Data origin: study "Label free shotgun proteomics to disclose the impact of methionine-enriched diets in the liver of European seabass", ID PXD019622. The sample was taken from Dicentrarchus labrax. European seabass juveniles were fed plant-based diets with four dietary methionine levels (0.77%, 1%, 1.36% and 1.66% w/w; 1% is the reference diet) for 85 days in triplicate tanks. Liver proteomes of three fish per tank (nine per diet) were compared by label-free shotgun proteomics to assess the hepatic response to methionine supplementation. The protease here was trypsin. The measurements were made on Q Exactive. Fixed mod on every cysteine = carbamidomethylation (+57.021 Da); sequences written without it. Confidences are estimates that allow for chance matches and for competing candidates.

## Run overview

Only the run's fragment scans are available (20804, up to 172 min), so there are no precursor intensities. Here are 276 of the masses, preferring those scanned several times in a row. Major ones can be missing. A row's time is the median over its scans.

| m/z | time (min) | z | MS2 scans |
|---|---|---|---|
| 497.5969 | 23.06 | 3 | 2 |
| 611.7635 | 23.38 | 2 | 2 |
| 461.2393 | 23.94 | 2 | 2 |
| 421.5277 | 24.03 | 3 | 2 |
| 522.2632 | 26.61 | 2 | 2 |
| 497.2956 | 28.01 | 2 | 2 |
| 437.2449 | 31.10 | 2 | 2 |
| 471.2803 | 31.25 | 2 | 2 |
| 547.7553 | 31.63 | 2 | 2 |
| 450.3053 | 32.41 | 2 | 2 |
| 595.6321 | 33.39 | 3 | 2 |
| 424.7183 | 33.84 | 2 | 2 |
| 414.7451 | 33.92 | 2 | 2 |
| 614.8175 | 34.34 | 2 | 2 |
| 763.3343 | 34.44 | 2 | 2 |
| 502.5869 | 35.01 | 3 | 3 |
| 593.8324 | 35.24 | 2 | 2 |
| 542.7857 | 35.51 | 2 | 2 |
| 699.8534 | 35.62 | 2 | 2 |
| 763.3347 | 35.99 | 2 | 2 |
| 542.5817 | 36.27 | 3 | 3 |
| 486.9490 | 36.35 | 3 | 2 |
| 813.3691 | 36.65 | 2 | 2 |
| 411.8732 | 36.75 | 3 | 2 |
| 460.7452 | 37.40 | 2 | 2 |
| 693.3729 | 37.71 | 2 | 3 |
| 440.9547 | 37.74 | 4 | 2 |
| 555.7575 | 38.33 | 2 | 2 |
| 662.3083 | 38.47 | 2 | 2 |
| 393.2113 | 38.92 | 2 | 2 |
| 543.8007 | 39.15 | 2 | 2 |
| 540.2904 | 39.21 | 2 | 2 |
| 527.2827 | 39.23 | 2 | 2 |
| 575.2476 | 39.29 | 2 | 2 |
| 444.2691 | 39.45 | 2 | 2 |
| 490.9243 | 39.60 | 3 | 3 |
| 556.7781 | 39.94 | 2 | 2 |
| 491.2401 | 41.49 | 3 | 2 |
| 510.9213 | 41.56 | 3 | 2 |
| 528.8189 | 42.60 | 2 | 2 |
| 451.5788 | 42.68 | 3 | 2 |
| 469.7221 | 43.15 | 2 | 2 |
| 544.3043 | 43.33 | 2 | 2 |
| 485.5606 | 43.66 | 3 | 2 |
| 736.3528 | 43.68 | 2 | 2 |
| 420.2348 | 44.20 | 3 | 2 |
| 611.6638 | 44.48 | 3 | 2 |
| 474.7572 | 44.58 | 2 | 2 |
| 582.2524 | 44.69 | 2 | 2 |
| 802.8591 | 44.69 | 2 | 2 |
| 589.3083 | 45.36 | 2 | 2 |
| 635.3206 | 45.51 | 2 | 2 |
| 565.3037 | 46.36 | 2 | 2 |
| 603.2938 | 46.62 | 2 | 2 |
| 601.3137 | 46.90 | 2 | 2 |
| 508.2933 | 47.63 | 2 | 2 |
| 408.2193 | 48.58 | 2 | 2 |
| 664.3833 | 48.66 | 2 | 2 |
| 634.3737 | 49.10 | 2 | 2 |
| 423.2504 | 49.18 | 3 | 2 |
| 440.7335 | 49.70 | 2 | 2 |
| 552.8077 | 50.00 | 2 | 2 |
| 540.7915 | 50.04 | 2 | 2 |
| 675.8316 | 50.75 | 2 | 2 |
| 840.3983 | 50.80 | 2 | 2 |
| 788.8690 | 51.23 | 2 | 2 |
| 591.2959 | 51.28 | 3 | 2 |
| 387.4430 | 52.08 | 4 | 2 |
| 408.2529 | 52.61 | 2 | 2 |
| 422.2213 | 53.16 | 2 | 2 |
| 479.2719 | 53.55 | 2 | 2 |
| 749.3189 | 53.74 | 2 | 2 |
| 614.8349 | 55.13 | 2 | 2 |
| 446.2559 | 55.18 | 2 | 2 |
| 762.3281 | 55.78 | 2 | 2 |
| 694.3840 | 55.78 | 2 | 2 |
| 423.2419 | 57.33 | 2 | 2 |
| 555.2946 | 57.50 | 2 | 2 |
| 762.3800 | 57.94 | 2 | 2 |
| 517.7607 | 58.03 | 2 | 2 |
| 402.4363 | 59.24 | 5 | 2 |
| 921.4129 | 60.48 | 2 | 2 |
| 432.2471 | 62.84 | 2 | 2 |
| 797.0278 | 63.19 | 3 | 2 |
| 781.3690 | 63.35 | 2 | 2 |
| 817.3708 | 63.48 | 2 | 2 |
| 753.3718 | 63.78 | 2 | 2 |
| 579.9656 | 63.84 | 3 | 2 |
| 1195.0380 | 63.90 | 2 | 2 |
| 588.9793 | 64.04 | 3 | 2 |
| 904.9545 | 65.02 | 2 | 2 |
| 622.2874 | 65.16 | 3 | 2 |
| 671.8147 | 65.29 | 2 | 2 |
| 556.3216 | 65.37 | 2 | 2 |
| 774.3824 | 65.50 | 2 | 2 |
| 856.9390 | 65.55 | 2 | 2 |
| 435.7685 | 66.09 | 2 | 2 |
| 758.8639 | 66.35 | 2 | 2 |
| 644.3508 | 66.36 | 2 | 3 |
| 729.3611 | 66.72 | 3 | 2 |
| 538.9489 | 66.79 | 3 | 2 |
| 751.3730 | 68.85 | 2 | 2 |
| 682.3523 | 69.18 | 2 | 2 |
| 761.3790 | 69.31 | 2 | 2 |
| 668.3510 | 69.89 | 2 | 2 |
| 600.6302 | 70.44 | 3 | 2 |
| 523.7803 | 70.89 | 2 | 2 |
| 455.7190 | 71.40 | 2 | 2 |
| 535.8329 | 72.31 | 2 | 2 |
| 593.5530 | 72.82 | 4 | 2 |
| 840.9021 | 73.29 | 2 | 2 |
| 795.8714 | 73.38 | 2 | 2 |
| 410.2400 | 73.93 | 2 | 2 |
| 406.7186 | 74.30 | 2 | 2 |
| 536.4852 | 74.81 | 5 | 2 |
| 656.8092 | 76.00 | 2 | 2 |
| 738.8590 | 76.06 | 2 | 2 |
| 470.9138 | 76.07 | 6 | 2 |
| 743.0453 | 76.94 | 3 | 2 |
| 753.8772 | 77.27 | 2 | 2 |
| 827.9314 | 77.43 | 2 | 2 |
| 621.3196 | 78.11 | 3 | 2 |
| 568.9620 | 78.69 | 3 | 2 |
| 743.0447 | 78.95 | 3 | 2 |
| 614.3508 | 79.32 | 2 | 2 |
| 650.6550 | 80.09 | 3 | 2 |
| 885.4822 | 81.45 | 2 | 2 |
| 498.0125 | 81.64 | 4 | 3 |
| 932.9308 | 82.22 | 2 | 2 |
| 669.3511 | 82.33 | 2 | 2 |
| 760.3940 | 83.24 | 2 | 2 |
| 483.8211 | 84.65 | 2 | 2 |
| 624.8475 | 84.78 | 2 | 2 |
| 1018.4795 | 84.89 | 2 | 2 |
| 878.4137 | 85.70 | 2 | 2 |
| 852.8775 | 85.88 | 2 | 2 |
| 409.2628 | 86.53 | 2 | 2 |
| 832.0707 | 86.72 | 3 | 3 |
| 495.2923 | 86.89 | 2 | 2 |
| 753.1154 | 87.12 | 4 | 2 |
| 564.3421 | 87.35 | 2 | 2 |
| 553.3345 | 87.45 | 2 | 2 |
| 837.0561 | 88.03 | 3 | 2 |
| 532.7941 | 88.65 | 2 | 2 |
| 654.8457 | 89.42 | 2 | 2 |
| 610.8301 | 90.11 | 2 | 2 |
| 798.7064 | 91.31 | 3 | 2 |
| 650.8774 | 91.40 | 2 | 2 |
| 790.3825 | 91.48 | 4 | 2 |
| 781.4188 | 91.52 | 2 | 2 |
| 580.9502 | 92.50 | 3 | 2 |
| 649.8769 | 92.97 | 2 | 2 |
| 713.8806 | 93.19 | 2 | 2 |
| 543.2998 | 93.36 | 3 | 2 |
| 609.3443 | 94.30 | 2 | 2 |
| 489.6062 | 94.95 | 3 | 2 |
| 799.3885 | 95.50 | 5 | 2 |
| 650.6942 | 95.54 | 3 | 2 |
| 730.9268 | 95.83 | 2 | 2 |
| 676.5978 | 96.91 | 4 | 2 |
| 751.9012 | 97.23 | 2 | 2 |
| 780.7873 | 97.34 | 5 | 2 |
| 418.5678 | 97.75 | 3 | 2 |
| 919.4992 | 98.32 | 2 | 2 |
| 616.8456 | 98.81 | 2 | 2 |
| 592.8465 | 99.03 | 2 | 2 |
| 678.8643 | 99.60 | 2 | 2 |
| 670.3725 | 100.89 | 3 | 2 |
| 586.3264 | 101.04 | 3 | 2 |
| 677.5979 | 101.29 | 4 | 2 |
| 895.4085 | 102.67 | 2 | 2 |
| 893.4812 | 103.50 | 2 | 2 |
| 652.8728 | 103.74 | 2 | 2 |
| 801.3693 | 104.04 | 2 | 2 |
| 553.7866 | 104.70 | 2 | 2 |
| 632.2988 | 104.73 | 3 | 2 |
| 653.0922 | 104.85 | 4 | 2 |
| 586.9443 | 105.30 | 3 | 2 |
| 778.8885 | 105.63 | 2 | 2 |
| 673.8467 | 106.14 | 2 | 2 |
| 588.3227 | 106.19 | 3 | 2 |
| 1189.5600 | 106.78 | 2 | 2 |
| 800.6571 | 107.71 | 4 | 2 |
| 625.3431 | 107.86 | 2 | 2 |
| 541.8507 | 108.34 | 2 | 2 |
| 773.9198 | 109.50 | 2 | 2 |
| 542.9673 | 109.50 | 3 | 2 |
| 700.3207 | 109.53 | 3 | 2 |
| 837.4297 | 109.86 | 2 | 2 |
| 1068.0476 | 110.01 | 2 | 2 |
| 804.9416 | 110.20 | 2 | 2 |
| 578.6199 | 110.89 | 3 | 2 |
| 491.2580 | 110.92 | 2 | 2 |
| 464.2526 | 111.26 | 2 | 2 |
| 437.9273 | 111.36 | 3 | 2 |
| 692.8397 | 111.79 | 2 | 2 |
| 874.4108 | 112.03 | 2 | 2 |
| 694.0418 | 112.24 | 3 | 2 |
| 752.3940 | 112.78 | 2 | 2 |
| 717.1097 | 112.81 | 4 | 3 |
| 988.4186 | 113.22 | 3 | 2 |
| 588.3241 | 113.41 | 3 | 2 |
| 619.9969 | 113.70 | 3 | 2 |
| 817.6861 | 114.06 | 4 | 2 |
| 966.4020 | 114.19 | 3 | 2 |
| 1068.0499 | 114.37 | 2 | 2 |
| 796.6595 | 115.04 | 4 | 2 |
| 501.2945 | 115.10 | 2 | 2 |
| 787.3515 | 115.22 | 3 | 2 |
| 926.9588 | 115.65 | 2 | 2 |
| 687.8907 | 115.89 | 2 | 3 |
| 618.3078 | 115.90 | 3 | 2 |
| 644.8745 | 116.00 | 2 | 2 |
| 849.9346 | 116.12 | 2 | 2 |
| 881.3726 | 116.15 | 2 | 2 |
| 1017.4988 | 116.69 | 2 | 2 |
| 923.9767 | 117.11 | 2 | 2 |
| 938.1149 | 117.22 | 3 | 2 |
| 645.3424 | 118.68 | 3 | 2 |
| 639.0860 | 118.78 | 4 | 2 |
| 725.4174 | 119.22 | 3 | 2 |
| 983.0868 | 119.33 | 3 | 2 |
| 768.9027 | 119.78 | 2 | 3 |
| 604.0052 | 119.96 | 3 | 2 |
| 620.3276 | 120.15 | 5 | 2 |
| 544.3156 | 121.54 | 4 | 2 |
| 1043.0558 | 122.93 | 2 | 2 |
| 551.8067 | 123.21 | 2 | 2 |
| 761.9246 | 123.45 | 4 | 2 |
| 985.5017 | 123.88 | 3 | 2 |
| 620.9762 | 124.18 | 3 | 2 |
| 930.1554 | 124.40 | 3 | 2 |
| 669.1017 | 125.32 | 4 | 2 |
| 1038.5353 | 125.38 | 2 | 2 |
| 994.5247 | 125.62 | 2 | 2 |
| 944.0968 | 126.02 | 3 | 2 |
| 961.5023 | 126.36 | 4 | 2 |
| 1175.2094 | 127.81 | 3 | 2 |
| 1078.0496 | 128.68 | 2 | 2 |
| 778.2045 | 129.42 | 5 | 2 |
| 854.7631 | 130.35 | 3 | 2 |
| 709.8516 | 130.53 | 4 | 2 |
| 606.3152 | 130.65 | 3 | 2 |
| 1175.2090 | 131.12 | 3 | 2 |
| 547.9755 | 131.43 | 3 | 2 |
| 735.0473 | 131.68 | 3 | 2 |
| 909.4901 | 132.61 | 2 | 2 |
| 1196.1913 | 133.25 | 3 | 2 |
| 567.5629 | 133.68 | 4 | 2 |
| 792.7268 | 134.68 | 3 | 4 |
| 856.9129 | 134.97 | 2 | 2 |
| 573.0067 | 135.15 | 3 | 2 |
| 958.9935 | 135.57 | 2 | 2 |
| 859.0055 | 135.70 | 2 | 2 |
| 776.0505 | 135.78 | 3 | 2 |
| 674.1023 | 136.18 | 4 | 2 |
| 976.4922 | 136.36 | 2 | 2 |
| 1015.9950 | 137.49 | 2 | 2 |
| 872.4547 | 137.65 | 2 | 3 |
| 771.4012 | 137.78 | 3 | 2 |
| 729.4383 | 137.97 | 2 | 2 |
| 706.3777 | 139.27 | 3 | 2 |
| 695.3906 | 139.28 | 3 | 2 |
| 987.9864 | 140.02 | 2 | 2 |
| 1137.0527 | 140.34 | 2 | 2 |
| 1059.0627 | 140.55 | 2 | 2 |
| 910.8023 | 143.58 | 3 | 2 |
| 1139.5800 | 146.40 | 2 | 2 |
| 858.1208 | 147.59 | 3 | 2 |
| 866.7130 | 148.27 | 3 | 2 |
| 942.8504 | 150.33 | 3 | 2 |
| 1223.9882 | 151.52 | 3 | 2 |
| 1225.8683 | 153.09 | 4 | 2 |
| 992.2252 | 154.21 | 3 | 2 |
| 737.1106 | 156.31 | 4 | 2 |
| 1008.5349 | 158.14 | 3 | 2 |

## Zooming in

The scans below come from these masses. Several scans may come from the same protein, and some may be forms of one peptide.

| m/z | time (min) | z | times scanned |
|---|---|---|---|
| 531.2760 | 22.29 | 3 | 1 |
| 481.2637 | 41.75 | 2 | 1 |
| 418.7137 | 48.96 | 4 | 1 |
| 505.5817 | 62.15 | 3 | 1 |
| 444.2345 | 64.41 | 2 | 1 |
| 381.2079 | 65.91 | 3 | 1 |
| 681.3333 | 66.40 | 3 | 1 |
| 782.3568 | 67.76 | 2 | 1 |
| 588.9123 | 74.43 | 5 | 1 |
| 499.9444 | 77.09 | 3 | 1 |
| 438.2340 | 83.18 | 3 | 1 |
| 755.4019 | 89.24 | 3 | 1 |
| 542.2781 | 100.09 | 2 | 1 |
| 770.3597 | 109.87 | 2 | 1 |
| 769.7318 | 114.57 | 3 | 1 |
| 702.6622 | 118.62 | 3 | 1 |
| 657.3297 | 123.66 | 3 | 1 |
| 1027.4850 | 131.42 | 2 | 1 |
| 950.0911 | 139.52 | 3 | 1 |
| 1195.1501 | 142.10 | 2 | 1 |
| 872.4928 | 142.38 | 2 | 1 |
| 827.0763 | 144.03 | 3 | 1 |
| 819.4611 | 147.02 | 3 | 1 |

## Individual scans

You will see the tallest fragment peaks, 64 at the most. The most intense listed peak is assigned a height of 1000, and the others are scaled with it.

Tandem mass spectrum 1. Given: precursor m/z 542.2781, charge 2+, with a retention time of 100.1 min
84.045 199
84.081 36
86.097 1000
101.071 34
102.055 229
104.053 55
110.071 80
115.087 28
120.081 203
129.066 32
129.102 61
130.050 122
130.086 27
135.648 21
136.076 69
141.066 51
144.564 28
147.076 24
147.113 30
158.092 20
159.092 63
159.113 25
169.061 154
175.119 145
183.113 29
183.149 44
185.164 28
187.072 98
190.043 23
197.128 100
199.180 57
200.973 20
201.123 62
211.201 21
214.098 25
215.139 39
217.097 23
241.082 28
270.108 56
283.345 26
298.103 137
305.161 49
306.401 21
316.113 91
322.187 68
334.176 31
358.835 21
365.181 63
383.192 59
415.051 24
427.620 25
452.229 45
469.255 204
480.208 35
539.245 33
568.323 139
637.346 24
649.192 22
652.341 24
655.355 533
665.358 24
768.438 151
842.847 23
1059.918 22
Peak assignments: 175.12: y1 +R | 322.19: y2 +F | 469.26: y3 +F | 568.32: y4 +V | 655.36: y5 +S | 768.44: y6 +I | 187.07: b2 +EG | 316.11: b3 +E | 158.09: y1-NH3 | 305.16: y2-NH3 | 452.23: y3-NH3 | 637.35: y5-H2O | 169.06: b2-H2O | 298.10: b3-H2O | 102.06: a1 | 183.11: int IS-H2O | 201.12: int IS | 334.18: int SVF | 84.05: immonium E-H2O | 86.10: immonium L/I | 120.08: immonium F
Likeliest peptide: EGEISVFFR [firm, 99%]

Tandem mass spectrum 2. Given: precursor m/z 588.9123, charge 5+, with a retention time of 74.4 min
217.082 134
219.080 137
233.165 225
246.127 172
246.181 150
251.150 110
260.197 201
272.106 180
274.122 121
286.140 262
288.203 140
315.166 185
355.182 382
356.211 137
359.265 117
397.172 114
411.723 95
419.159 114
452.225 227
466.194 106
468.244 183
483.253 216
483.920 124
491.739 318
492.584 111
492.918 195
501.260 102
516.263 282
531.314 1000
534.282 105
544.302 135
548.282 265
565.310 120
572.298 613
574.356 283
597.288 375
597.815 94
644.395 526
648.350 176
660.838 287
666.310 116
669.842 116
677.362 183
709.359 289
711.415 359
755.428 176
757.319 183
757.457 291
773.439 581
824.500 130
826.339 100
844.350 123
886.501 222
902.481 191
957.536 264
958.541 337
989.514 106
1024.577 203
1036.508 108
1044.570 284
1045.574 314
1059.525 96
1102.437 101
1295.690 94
Peak assignments: -
Likeliest peptide: no peptide assigned

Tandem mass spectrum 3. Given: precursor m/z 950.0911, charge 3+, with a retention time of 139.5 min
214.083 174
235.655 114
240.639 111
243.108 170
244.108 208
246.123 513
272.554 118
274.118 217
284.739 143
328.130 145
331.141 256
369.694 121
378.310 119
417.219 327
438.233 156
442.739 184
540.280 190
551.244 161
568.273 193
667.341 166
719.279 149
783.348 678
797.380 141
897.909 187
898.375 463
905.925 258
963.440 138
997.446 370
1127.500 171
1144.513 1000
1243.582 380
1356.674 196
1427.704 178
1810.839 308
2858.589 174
Peak assignments: 417.22: y3 +NQR | 783.35: y6 +NHD | 898.38: y7 +D | 997.45: y8 +V | 1144.51: y9 +F | 1243.58: y10 +V | 1356.67: y11 +L | 1427.70: y12 +A | 1810.84: y16 | 905.93: y16++ | 274.12: b2 +SW | 331.14: b3 +G | 246.12: a2 | 243.11: int NQ | 244.11: int WG | 568.27: int PDGNAL
Likeliest peptide: SWGEGWGFMPDGNALVFVDNHDNQR [good, 90%]

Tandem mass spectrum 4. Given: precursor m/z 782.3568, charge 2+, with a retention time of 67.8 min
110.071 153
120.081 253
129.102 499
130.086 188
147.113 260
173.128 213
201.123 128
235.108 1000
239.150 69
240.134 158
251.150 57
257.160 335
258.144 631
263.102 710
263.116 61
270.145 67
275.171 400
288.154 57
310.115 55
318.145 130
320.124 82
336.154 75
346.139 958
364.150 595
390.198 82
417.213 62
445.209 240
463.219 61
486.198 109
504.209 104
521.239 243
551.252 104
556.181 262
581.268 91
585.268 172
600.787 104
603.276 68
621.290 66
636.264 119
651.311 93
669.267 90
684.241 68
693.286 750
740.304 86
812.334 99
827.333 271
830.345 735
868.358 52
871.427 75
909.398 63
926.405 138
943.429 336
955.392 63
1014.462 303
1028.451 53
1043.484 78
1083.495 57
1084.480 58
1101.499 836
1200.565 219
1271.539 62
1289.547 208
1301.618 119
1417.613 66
Peak assignments: 147.11: y1 +K | 275.17: y2 +Q | 390.20: y3 +D | 521.24: y4 +M | 636.26: y5 +D | 693.29: y6 +G | 830.35: y7 +H | 943.43: y8 +L | 1014.46: y9 +A | 1101.50: y10 +S | 551.25: y10++ | 1200.57: y11 +V | 600.79: y11++ | 1301.62: y12 +T | 651.31: y12++ | 263.10: b2 +DF | 364.15: b3 +T | 463.22: b4 +V | 621.29: b6 +SA | 871.43: b8 +LH | 1043.48: b10 +GD | 1289.55: b12 +MD | 1417.61: b13 +Q | 129.10: y1-H2O | 130.09: y1-NH3 | 257.16: y2-H2O | 258.14: y2-NH3 | 504.21: y4-NH3 | 812.33: y7-H2O | 926.41: y8-NH3 | 1083.50: y10-H2O | 1084.48: y10-NH3 | 346.14: b3-H2O | 445.21: b4-H2O | 603.28: b6-H2O | 1271.54: b12-H2O | 235.11: a2 | 336.15: a3 | 173.13: int TV-CO | 201.12: int TV | 251.15: int LH | 270.15: int TVS-H2O | 288.15: int TVS | 310.12: int HGD | 110.07: immonium H | 120.08: immonium F
Likeliest peptide: DFTVSALHGDMDQK [firm, 99%]

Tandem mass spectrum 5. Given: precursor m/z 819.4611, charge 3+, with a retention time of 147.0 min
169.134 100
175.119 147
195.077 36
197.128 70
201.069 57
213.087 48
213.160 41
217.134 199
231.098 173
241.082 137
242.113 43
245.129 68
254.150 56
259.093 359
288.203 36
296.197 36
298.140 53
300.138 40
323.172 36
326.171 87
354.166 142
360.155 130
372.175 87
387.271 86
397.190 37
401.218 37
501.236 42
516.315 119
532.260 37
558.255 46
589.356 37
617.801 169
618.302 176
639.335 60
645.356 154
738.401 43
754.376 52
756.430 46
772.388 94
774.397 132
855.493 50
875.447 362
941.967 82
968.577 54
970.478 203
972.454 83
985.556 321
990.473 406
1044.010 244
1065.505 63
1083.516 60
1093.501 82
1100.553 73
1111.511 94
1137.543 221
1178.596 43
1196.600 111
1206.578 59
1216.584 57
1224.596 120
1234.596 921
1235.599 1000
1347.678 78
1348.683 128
Peak assignments: 589.36: y5 | 985.56: y9 | 756.43: b7 | 855.49: b8 +V | 968.58: b9 +L
Likeliest peptide: LSTNIQVVLLSATMPAEVLEVTK [tentative, 60%]

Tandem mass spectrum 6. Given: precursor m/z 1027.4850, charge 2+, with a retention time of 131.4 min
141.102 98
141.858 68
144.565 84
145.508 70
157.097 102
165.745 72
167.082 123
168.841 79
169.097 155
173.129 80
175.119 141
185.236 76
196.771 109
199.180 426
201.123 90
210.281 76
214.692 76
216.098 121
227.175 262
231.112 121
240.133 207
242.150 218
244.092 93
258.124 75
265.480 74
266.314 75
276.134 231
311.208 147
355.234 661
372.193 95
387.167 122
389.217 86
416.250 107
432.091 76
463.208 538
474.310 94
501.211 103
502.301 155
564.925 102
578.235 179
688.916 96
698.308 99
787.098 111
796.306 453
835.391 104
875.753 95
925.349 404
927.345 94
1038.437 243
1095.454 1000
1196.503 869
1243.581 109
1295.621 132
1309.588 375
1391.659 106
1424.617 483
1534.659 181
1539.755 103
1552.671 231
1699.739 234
Peak assignments: 175.12: y1 +R | 463.21: y3 +QC | 578.24: y4 +D | 796.31: y6 +SM | 925.35: y7 +E | 1038.44: y8 +L | 1095.45: y9 +G | 1196.50: y10 +T | 1309.59: y11 +L | 1424.62: y12 +D | 1552.67: y13 +Q | 1699.74: y14 +F | 227.18: b2 +LL | 355.23: b3 +Q | 502.30: b4 +F | 1534.66: y13-H2O | 199.18: a2 | 474.31: a4 | 216.10: int QD-CO | 242.15: int LQ | 244.09: int QD | 276.13: int QF | 389.22: int LQF
Likeliest peptide: LLQFQDLTGLESMDQCR [firm, 99%]

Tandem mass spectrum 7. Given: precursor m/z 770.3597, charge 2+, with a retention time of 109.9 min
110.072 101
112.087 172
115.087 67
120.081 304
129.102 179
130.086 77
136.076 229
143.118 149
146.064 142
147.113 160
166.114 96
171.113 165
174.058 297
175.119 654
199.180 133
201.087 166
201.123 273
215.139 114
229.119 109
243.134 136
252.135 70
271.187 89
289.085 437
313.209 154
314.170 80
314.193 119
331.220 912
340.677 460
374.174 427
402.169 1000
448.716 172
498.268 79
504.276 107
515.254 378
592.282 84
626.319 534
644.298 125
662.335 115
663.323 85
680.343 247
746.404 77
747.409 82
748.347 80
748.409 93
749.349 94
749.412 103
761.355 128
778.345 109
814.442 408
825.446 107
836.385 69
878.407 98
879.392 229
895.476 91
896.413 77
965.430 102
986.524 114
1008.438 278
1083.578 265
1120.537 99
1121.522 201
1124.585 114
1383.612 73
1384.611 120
Peak assignments: 175.12: y1 +R | 331.22: y2 +R | 680.34: y5 +AYD | 896.41: y7 +TD | 448.72: y7++ | 626.32: y10++ +ILE | 174.06: b1 +[+42.0106]-M | 289.09: b2 +D | 402.17: b3 +I | 515.25: b4 +L | 644.30: b5 +E | 313.21: y2-H2O | 314.19: y2-NH3 | 592.28: y4-NH3 | 662.34: y5-H2O | 663.32: y5-NH3 | 778.35: y6-NH3 | 878.41: y7-H2O | 879.39: y7-NH3 | 1008.44: y8-NH3 | 1120.54: y9-H2O | 1121.52: y9-NH3 | 146.06: a1 | 374.17: a3 | 761.36: precursor-H2O++ | 201.12: int DI-CO | 215.14: int LE-CO | 229.12: int DI | 243.13: int LE | 112.09: immonium R-NH3 | 136.08: immonium Y
Likeliest peptide: [+42.0106]-MDILETDAYDRR [firm, 99%]

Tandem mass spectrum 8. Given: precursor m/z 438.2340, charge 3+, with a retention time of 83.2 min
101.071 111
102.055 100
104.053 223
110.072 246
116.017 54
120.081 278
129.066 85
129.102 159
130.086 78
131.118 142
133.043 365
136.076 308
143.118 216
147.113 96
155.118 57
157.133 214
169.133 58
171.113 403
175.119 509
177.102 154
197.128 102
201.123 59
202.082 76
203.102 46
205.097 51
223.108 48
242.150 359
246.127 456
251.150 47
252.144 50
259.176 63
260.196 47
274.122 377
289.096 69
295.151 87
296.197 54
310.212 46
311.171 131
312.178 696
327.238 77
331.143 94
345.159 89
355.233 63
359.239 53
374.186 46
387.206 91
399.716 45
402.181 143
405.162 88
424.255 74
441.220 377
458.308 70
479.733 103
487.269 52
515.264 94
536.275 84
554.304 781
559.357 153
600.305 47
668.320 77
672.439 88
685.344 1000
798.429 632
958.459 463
Peak assignments: 175.12: y1 +R | 312.18: y2 +H | 441.22: y3 +E | 554.30: y4 +L | 685.34: y5 +M | 798.43: y6 +L | 399.72: y6++ | 958.46: y7 +C | 479.73: y7++ | 536.28: y8++ +L | 600.31: y10++ +GA | 171.11: b2 +LG | 242.15: b3 +A | 355.23: b4 +L | 515.26: b5 +C | 295.15: y2-NH3 | 668.32: y5-NH3 | 143.12: a2 | 327.24: a4 | 487.27: a5 | 101.07: int GA-CO | 129.07: int GA | 246.13: int LC-CO | 274.12: int LC | 345.16: int ALC | 387.21: int LCL | 402.18: int GALC | 405.16: int CLM | 102.06: immonium E | 104.05: immonium M | 110.07: immonium H | 133.04: immonium C(cam)
Likeliest peptide: LGALCLMLEHR [firm, 99%]

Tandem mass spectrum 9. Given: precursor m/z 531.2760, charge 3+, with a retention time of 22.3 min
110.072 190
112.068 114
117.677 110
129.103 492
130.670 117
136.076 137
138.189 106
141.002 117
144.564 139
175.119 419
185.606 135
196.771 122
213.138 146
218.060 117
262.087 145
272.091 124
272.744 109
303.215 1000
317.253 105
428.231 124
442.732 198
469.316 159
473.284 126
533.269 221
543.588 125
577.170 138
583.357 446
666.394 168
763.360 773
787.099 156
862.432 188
Peak assignments: 175.12: y1 +R | 303.22: y2 +K | 533.27: y4 +DD | 763.36: y6 +TE | 862.43: y7 +V | 469.32: b5 | 583.36: b6 +N | 666.39: b7-CH4SO | 262.09: int NM[+15.9949]
Likeliest peptide: KGVAINM[+15.9949]VTEDDKR [firm, 99%]

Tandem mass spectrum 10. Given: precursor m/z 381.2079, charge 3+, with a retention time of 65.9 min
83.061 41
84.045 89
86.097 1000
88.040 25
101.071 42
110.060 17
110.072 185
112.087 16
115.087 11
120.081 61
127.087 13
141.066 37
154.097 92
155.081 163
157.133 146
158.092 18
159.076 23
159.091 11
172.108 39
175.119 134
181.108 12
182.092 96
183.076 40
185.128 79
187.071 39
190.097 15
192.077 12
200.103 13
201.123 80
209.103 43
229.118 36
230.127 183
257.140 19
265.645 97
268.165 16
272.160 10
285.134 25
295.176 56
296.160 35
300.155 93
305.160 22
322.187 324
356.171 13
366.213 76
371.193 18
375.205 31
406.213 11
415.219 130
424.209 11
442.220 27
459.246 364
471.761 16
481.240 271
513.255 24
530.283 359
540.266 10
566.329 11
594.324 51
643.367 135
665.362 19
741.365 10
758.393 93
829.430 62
Peak assignments: 175.12: y1 +R | 322.19: y2 +F | 459.25: y3 +H | 230.13: y3++ | 530.28: y4 +A | 265.65: y4++ | 643.37: y5 +L | 758.39: y6 +D | 829.43: y7 +A | 415.22: y7++ | 471.76: y8++ +L | 200.10: b2 +QA | 158.09: y1-NH3 | 305.16: y2-NH3 | 442.22: y3-NH3 | 513.26: y4-NH3 | 741.37: y6-NH3 | 406.21: y7-H2O++ | 182.09: b2-H2O | 183.08: b2-NH3 | 295.18: b3-H2O | 296.16: b3-NH3 | 366.21: b4-H2O | 481.24: b5-H2O | 594.32: b6-H2O | 665.36: b7-H2O | 101.07: a1 | 172.11: a2 | 375.21: precursor-H2O+++ | 157.13: int AL-CO | 159.08: int AD-CO | 181.11: int AH-CO | 185.13: int AL | 187.07: int AD | 201.12: int DL-CO | 209.10: int AH | 229.12: int DL | 257.14: int HF-CO | 285.13: int HF | 300.16: int LAD | 356.17: int AHF | 371.19: int ALAD | 84.05: immonium Q-NH3 | 86.10: immonium L/I | 88.04: immonium D | 110.07: immonium H | 112.09: immonium R-NH3 | 120.08: immonium F
Likeliest peptide: QALADLAHFR [firm, 99%]

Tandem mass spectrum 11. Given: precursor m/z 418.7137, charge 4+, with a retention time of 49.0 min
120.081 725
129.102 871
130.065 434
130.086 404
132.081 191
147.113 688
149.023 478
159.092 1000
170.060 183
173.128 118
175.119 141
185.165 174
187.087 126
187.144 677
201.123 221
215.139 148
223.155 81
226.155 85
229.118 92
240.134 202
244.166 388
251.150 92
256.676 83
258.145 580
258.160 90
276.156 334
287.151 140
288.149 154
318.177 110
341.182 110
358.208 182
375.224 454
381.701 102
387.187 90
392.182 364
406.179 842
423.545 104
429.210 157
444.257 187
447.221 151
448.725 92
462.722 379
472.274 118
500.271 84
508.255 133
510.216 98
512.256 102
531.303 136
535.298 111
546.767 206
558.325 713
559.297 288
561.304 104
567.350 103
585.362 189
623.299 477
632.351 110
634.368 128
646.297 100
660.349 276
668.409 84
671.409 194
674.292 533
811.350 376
Peak assignments: 147.11: y1 +K | 276.16: y2 +E | 375.22: y3 +V | 561.30: y4 +W | 288.15: b2 +RM | 674.29: b5 +EQE | 811.35: b6 +H | 406.18: b6++ | 462.72: b7++ +L | 512.26: b8++ +V | 129.10: y1-H2O | 130.09: y1-NH3 | 258.15: y2-H2O | 546.77: b9-H2O++ | 646.30: a5 | 508.26: int QEHL | 159.09: immonium W
Likeliest peptide: RMEQEHLVSWVEK picked at isotope +1 [firm, 99%]

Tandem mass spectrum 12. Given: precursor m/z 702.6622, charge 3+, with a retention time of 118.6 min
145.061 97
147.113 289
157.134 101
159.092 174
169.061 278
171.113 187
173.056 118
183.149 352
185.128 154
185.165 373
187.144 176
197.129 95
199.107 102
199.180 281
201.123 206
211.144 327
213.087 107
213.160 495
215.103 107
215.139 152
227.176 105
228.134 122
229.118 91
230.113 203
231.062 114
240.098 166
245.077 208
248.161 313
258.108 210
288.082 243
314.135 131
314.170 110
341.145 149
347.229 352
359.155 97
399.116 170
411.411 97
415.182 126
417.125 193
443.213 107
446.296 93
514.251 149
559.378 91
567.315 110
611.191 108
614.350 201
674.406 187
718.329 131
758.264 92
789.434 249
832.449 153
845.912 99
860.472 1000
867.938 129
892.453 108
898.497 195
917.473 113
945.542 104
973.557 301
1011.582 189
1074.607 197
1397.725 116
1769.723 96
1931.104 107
Peak assignments: 147.11: y1 +K | 248.16: y2 +T | 347.23: y3 +V | 446.30: y4 +V | 559.38: y5 +L | 674.41: y6 +D | 789.43: y7 +D | 860.47: y8 +A | 973.56: y9 +I | 1074.61: y10 +T | 417.13: b4 | 215.14: y4-NH3++ | 169.06: b2-H2O | 399.12: b4-H2O | 288.08: int GDD | 341.15: int ETQ-H2O | 359.16: int ETQ | 415.18: int IADD | 443.21: int DDLV
Likeliest peptide: [+42.0106]-SGDDETQEQTIADDLVVTK [firm, 99%]

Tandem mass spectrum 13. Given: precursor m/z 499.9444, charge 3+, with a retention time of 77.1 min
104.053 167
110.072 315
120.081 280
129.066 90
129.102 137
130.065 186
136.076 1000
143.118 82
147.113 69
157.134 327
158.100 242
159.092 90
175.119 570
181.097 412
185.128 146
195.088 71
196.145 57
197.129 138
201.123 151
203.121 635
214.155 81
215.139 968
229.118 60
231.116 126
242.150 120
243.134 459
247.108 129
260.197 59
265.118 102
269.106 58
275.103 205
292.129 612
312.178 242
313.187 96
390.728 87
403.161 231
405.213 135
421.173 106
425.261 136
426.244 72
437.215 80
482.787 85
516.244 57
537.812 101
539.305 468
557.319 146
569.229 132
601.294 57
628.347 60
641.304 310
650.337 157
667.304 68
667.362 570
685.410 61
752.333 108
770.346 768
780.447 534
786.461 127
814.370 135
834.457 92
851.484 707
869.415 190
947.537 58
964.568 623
Peak assignments: 175.12: y1 +R | 312.18: y2 +H | 425.26: y3 +L | 539.31: y4 +N | 667.36: y5 +Q | 780.45: y6 +L | 390.73: y6++ | 851.48: y7 +A | 426.24: y7++ | 964.57: y8 +L | 482.79: y8++ | 628.35: y10++ +YQ | 243.13: b2 +LE | 650.34: y5-NH3 | 834.46: y7-NH3 | 947.54: y8-NH3 | 516.24: b4-H2O | 215.14: a2 | 157.13: int LA-CO | 185.13: int LA | 214.16: int QL-CO | 242.15: int QL | 292.13: int YQ | 313.19: int QLA | 403.16: int EYQ-H2O | 405.21: int YQL | 421.17: int EYQ | 110.07: immonium H | 136.08: immonium Y
Likeliest peptide: LEYQLALQNLHR [firm, 99%]
Probable co-eluting peptide: HGMWGAGLEMHTKPWVR/4 at m/z 499.00, with 195.09: b2 | 557.32: y4 | 569.23: b5 | 685.41: y5 | 786.46: y6

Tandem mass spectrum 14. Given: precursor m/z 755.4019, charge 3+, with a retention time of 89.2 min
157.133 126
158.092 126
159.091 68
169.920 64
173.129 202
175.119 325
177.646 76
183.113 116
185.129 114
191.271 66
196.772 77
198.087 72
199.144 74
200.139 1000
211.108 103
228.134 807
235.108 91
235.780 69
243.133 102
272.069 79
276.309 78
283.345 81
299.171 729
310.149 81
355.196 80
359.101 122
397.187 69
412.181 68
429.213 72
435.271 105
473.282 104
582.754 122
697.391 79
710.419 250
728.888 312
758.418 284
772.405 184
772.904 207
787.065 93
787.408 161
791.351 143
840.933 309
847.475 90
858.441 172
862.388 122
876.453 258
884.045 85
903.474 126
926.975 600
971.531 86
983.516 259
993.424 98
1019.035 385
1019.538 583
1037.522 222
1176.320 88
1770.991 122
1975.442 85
Peak assignments: 175.12: y1 +R | 435.27: y3 +LF | 758.42: y6 +PPE | 728.89: y13++ | 772.41: y14++ +S | 840.93: y15++ +H | 876.45: y16++ +A | 926.98: y17++ +T | 983.52: y18++ +L | 1019.04: y19++ +A | 228.13: b2 +NI | 299.17: b3 +A | 158.09: y1-NH3 | 211.11: b2-NH3 | 200.14: a2 | 157.13: int IA-CO | 185.13: int IA | 243.13: int EL | 310.15: int TAH | 772.90: y14++ iso1 | 1019.54: y19++ iso1
Likeliest peptide: NIALTAHSPFGSPGRPPELFR [firm, 99%]

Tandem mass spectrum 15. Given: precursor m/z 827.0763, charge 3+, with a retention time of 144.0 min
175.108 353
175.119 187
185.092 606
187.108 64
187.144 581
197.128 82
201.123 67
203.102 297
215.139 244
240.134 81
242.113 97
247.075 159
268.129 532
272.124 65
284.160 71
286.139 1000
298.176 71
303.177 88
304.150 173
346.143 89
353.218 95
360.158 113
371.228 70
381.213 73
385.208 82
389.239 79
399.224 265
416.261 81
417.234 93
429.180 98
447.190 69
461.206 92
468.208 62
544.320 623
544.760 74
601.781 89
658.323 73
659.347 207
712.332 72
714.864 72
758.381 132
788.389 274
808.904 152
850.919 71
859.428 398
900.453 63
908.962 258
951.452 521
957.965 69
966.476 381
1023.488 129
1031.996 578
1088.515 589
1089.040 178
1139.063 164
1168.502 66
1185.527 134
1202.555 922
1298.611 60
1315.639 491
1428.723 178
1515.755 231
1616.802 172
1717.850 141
Peak assignments: -
Likeliest peptide: not identified

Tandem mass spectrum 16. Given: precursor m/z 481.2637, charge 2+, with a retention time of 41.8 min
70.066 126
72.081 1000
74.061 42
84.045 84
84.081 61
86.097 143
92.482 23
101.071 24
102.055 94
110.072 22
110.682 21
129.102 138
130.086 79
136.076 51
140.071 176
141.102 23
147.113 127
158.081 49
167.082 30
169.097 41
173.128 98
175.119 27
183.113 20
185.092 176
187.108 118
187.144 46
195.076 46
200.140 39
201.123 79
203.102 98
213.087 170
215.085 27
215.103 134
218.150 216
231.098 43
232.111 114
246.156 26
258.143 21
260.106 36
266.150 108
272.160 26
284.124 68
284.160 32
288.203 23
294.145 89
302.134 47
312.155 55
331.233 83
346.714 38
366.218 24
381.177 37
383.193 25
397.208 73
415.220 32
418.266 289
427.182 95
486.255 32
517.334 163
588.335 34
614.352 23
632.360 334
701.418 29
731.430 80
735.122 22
Peak assignments: 147.11: y1 +K | 218.15: y2 +A | 331.23: y3 +L | 418.27: y4 +S | 517.33: y5 +V | 632.36: y6 +D | 731.43: y7 +V | 366.22: y7++ | 231.10: b2 +ET | 129.10: y1-H2O | 130.09: y1-NH3 | 200.14: y2-H2O | 201.12: y2-NH3 | 614.35: y6-H2O | 213.09: b2-H2O | 312.16: b3-H2O | 427.18: b4-H2O | 102.06: a1 | 203.10: a2 | 169.10: int VS-H2O | 187.11: int VS | 215.10: int VD | 272.16: int SLA | 284.12: int DVS-H2O | 302.13: int DVS | 415.22: int TVDV | 72.08: immonium V | 74.06: immonium T | 84.05: immonium E-H2O | 84.08: immonium K-NH3 | 86.10: immonium L/I
Likeliest peptide: ETVDVSLAK [firm, 99%]

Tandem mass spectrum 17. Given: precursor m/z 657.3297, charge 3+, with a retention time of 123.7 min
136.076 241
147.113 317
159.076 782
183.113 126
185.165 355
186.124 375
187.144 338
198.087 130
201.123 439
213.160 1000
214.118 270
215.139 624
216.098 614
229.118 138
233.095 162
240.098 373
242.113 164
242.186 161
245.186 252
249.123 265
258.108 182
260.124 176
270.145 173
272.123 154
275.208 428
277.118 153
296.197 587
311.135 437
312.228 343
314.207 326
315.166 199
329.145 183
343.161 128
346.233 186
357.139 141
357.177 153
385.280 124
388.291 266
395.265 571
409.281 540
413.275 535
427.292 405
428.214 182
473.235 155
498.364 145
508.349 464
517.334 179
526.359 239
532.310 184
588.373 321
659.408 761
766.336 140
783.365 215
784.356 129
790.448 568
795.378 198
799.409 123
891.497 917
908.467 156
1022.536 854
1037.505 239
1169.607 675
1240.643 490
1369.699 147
Peak assignments: 147.11: y1 +K | 275.21: y2 +K | 388.29: y3 +I | 517.33: y4 +E | 588.37: y5 +A | 659.41: y6 +A | 790.45: y7 +M | 891.50: y8 +T | 1022.54: y9 +M | 1169.61: y10 +F | 1240.64: y11 +A | 159.08: b2 +SA | 260.12: b3 +T | 473.24: b5 +NV | 242.11: b3-H2O | 357.14: b4-NH3 | 783.37: b8-H2O | 272.12: int AAE | 311.14: int EQA-H2O | 315.17: int TNV | 329.15: int EQA | 343.16: int NVE | 357.18: int VEQ | 428.21: int VEQA
Likeliest peptide: SATNVEQAFMTMAAEIKK [firm, 99%]

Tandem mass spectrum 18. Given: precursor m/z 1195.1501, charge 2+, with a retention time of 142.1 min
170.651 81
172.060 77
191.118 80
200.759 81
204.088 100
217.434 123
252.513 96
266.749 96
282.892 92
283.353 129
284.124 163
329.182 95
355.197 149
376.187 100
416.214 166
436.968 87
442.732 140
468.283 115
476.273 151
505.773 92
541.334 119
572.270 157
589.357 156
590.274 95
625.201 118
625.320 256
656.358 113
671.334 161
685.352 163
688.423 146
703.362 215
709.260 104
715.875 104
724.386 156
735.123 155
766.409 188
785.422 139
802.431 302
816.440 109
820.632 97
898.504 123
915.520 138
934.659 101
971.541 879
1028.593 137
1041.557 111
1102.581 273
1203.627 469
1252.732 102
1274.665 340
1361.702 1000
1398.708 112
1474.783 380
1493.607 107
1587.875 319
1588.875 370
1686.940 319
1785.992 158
Peak assignments: 476.27: y4 | 589.36: y5 +L | 688.42: y6 +V | 971.54: y9 +PAD | 1102.58: y10 +M | 1203.63: y11 +T | 1274.67: y12 +A | 1361.70: y13 +S | 1474.78: y14 +L | 1587.88: y15 +L | 1686.94: y16 +V | 1785.99: y17 +V | 703.36: b7 | 802.43: b8 +V | 915.52: b9 +L | 1028.59: b10 +L | 785.42: y15-H2O++ | 685.35: b7-H2O | 284.12: int PAD | 329.18: int TQV | 416.21: int STQV | 625.32: int PADVLE | 1588.88: y15 iso1
Likeliest peptide: LSSSTQVVLLSATMPADVLEVTK [firm, 99%]

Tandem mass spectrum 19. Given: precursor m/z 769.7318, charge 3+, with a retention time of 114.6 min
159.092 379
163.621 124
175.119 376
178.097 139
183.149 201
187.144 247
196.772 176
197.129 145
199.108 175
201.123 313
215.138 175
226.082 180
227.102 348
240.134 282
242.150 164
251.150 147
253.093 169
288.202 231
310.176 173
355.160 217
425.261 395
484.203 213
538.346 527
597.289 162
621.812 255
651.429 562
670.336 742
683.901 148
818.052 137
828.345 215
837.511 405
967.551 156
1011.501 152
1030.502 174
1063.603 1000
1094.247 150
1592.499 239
Peak assignments: 175.12: y1 +R | 288.20: y2 +L | 425.26: y3 +H | 538.35: y4 +I | 651.43: y5 +L | 837.51: y6 +W | 1063.60: y8 +PE | 240.13: b2-H2O | 199.11: int PE-CO | 227.10: int PE | 251.15: int IH | 355.16: int PEQ | 484.20: int PEQE | 597.29: int PEQEL | 159.09: immonium W
Likeliest peptide: EKPEQELFNEPEWLIHLR [good, 90%]

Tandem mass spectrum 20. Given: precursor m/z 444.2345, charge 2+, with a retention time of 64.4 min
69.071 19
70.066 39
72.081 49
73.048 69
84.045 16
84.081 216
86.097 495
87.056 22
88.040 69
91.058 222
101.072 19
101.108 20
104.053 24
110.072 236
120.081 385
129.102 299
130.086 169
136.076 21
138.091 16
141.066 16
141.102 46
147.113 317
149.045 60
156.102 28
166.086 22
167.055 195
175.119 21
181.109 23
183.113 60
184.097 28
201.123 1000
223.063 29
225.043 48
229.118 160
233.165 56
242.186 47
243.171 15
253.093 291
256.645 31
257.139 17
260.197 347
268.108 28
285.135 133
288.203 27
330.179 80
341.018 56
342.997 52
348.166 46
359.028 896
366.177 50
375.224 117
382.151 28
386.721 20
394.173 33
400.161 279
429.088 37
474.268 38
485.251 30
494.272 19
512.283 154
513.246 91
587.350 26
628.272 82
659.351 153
Peak assignments: 147.11: y1 +K | 260.20: y2 +L | 375.22: y3 +D | 512.28: y4 +H | 256.65: y4++ | 659.35: y5 +F | 330.18: y5++ | 386.72: y6++ +L | 229.12: b2 +DL | 513.25: b4 +FH | 628.27: b5 +D | 129.10: y1-H2O | 130.09: y1-NH3 | 242.19: y2-H2O | 243.17: y2-NH3 | 494.27: y4-H2O | 88.04: a1 | 201.12: a2 | 485.25: a4 | 253.09: int HD | 257.14: int FH-CO | 285.14: int FH | 366.18: int HDL | 400.16: int FHD | 84.08: immonium K-NH3 | 86.10: immonium L/I | 101.11: immonium K | 110.07: immonium H | 120.08: immonium F
Likeliest peptide: DLFHDLK [firm, 99%]

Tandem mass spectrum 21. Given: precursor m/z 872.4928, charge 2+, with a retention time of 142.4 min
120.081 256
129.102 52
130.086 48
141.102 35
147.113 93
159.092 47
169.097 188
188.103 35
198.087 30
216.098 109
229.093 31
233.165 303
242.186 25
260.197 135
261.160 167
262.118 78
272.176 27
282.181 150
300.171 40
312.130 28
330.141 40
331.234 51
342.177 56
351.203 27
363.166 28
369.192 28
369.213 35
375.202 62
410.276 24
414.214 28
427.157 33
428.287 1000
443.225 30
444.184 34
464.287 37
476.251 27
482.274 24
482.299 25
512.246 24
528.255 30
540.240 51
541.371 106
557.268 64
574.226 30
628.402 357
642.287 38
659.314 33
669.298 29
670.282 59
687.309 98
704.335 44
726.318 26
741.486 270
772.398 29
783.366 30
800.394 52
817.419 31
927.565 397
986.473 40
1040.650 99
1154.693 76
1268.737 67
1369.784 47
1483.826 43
Peak assignments: 147.11: y1 +K | 260.20: y2 +I | 331.23: y3 +A | 428.29: y4 +P | 541.37: y5 +L | 628.40: y6 +S | 741.49: y7 +I | 927.57: y8 +W | 464.29: y8++ | 1040.65: y9 +L | 1154.69: y10 +N | 1268.74: y11 +N | 1369.78: y12 +T | 1483.83: y13 +N | 261.16: b2 +IF | 375.20: b3 +N | 476.25: b4 +T | 704.34: b6 +NN | 817.42: b7 +L | 129.10: y1-H2O | 130.09: y1-NH3 | 242.19: y2-H2O | 410.28: y4-H2O | 687.31: b6-NH3 | 800.39: b7-NH3 | 986.47: b8-NH3 | 233.17: a2 | 141.10: int PA-CO | 169.10: int PA | 188.10: int NT-CO | 198.09: int NT-H2O | 216.10: int NT | 229.09: int NN | 262.12: int FN | 272.18: int LW-CO | 282.18: int LPA | 300.17: int LW | 312.13: int NTN-H2O | 330.14: int NTN | 342.18: int NNL | 363.17: int FNT | 369.21: int SLPA | 414.21: int NLW | 443.23: int TNNL | 444.18: int NTNN | 528.26: int NNLW | 120.08: immonium F | 159.09: immonium W
Likeliest peptide: IFNTNNLWISLPAIK [firm, 99%]

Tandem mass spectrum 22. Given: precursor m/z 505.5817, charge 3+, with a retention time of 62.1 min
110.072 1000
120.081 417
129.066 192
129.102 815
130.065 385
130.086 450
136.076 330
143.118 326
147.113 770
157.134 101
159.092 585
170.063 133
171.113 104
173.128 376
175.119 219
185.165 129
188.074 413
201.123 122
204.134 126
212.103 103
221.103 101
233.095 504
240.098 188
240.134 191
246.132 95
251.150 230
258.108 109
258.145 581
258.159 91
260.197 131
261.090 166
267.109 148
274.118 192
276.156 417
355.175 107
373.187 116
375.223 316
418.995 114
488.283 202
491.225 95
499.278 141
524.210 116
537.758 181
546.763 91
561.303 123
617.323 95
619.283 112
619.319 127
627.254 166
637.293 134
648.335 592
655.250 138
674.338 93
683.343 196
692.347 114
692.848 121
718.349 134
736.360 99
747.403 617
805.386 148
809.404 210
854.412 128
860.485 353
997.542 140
Peak assignments: 147.11: y1 +K | 276.16: y2 +E | 375.22: y3 +V | 561.30: y4 +W | 648.34: y5 +S | 747.40: y6 +V | 860.49: y7 +L | 997.54: y8 +H | 499.28: y8++ | 692.35: y11++ +EQE | 261.09: b2 +ME | 655.25: b5 +QEH | 129.10: y1-H2O | 130.09: y1-NH3 | 258.15: y2-H2O | 619.32: y10-NH3++ | 683.34: y11-H2O++ | 233.10: a2 | 627.25: a5 | 240.10: int EQ-H2O | 251.15: int HL | 258.11: int EQ | 267.11: int EH | 274.12: int SW | 355.18: int VSW-H2O | 373.19: int VSW | 524.21: int EQEH | 110.07: immonium H | 159.09: immonium W | 692.85: y11++ iso1
Likeliest peptide: MEQEHLVSWVEK [firm, 99%]

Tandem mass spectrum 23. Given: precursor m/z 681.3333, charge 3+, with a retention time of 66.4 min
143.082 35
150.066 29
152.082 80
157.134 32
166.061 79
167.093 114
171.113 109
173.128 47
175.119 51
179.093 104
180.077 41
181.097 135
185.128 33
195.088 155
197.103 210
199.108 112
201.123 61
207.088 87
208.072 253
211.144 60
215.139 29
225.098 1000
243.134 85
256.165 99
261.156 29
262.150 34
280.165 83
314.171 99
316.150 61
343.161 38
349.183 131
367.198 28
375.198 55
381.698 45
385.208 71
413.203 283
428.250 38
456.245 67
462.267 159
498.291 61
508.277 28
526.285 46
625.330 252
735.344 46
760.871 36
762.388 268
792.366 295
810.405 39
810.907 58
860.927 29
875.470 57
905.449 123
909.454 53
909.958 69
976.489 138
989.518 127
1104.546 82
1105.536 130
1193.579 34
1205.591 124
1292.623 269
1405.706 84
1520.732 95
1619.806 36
Peak assignments: 175.12: y1 +R | 262.15: y2 +S | 349.18: y3 +S | 462.27: y4 +L | 625.33: y5 +Y | 762.39: y6 +H | 381.70: y6++ | 875.47: y7 +L | 989.52: y8 +N | 1104.55: y9 +D | 1205.59: y10 +T | 1292.62: y11 +S | 1405.71: y12 +L | 1520.73: y13 +D | 760.87: y13++ | 1619.81: y14 +V | 810.41: y14++ | 860.93: y15++ +T | 909.45: y16++ +P | 225.10: b2 +SH | 207.09: b2-H2O | 197.10: a2 | 171.11: int PT-CO | 173.13: int TV-CO | 181.10: int PT-H2O | 199.11: int PT | 201.12: int TV | 316.15: int TVD | 343.16: int DNL | 413.20: int PTVD | 526.29: int PTVDL | 810.91: y14++ iso1 | 909.96: y16++ iso1
Likeliest peptide: SHPTVDLSTDNLHYLSSR [firm, 99%]
Probable co-eluting peptide: AALEALGSCLNNK/2 at m/z 680.85, with 143.08: b2 | 256.17: b3 | 261.16: y2 | 375.20: y3 | 385.21: b4 | 456.25: b5 | 735.34: y6 | 792.37: y7 | 905.45: y8 | 976.49: y9 | 1105.54: y10

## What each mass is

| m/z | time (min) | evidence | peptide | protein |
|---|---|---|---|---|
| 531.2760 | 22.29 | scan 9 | KGVAINM[+15.9949]VTEDDKR | RNA helicase (A0A8C4EDY4) |
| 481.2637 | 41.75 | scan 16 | ETVDVSLAK | ANXA11B |
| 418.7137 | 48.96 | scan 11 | RMEQEHLVSWVEK picked at isotope +1 | atp5pb |
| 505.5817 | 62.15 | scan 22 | MEQEHLVSWVEK | atp5pb |
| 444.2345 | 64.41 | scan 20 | DLFHDLK | ANXA11B |
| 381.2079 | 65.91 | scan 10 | QALADLAHFR | prss59 |
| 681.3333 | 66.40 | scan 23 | SHPTVDLSTDNLHYLSSR | prss59 |
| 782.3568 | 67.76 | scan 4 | DFTVSALHGDMDQK | RNA helicase (A0A8C4EDY4) |
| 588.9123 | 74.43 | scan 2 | no label | - |
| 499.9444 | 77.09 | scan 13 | LEYQLALQNLHR | atp5pb |
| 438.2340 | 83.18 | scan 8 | LGALCLMLEHR | prss59 |
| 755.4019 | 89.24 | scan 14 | NIALTAHSPFGSPGRPPELFR | alcohol dehydrogenase (NADP(+)) (A0A8P4KMF4) |
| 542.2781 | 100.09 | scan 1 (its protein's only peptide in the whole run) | EGEISVFFR | mindy1 (rests on one peptide) |
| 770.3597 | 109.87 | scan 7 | [+42.0106]-MDILETDAYDRR | tmem86b |
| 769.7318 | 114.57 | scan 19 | EKPEQELFNEPEWLIHLR | sec16a |
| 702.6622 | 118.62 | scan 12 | [+42.0106]-SGDDETQEQTIADDLVVTK | Proliferation-associated 2G4, b (A0A8C4EVF4) |
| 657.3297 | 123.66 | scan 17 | SATNVEQAFMTMAAEIKK | rab1aa |
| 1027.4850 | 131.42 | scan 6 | LLQFQDLTGLESMDQCR | faf2 |
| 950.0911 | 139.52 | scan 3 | SWGEGWGFMPDGNALVFVDNHDNQR | amy2a |
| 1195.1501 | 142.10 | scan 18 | LSSSTQVVLLSATMPADVLEVTK | RNA helicase (A0A8C4EDY4) |
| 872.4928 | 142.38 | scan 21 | IFNTNNLWISLPAIK | UTP--glucose-1-phosphate uridylyltransferase (A0A8P4GLJ1) |
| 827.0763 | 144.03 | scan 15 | no label | - |
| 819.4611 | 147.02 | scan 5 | LSTNIQVVLLSATMPAEVLEVTK (uncertain) | a variant or close relative of RNA helicase (A0A8C4EDY4), if the peptide is right |

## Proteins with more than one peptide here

- Scans 4, 9 and 18: 3 peptides of RNA helicase (LOC127349463, A0A8C4EDY4). These scans cover residues 248-270, 341-354 and 414-427 of its 451 residues. Scan 5 may belong here too.
- Scans 8, 10 and 23: 3 peptides of Serine protease 59, putative (prss59, A0A8C4GZ37). These scans cover residues 108-118 and 123-150 of its 489 residues.
- Scans 11, 13 and 22: 3 peptides of ATP synthase subunit b (atp5pb, A0A8C4I1W6). These scans cover residues 193-217 of its 252 residues.
- Scans 16 and 20: 2 peptides of Annexin (ANXA11B, E6ZHH6). These scans cover residues 248-254 and 349-357 of its 504 residues.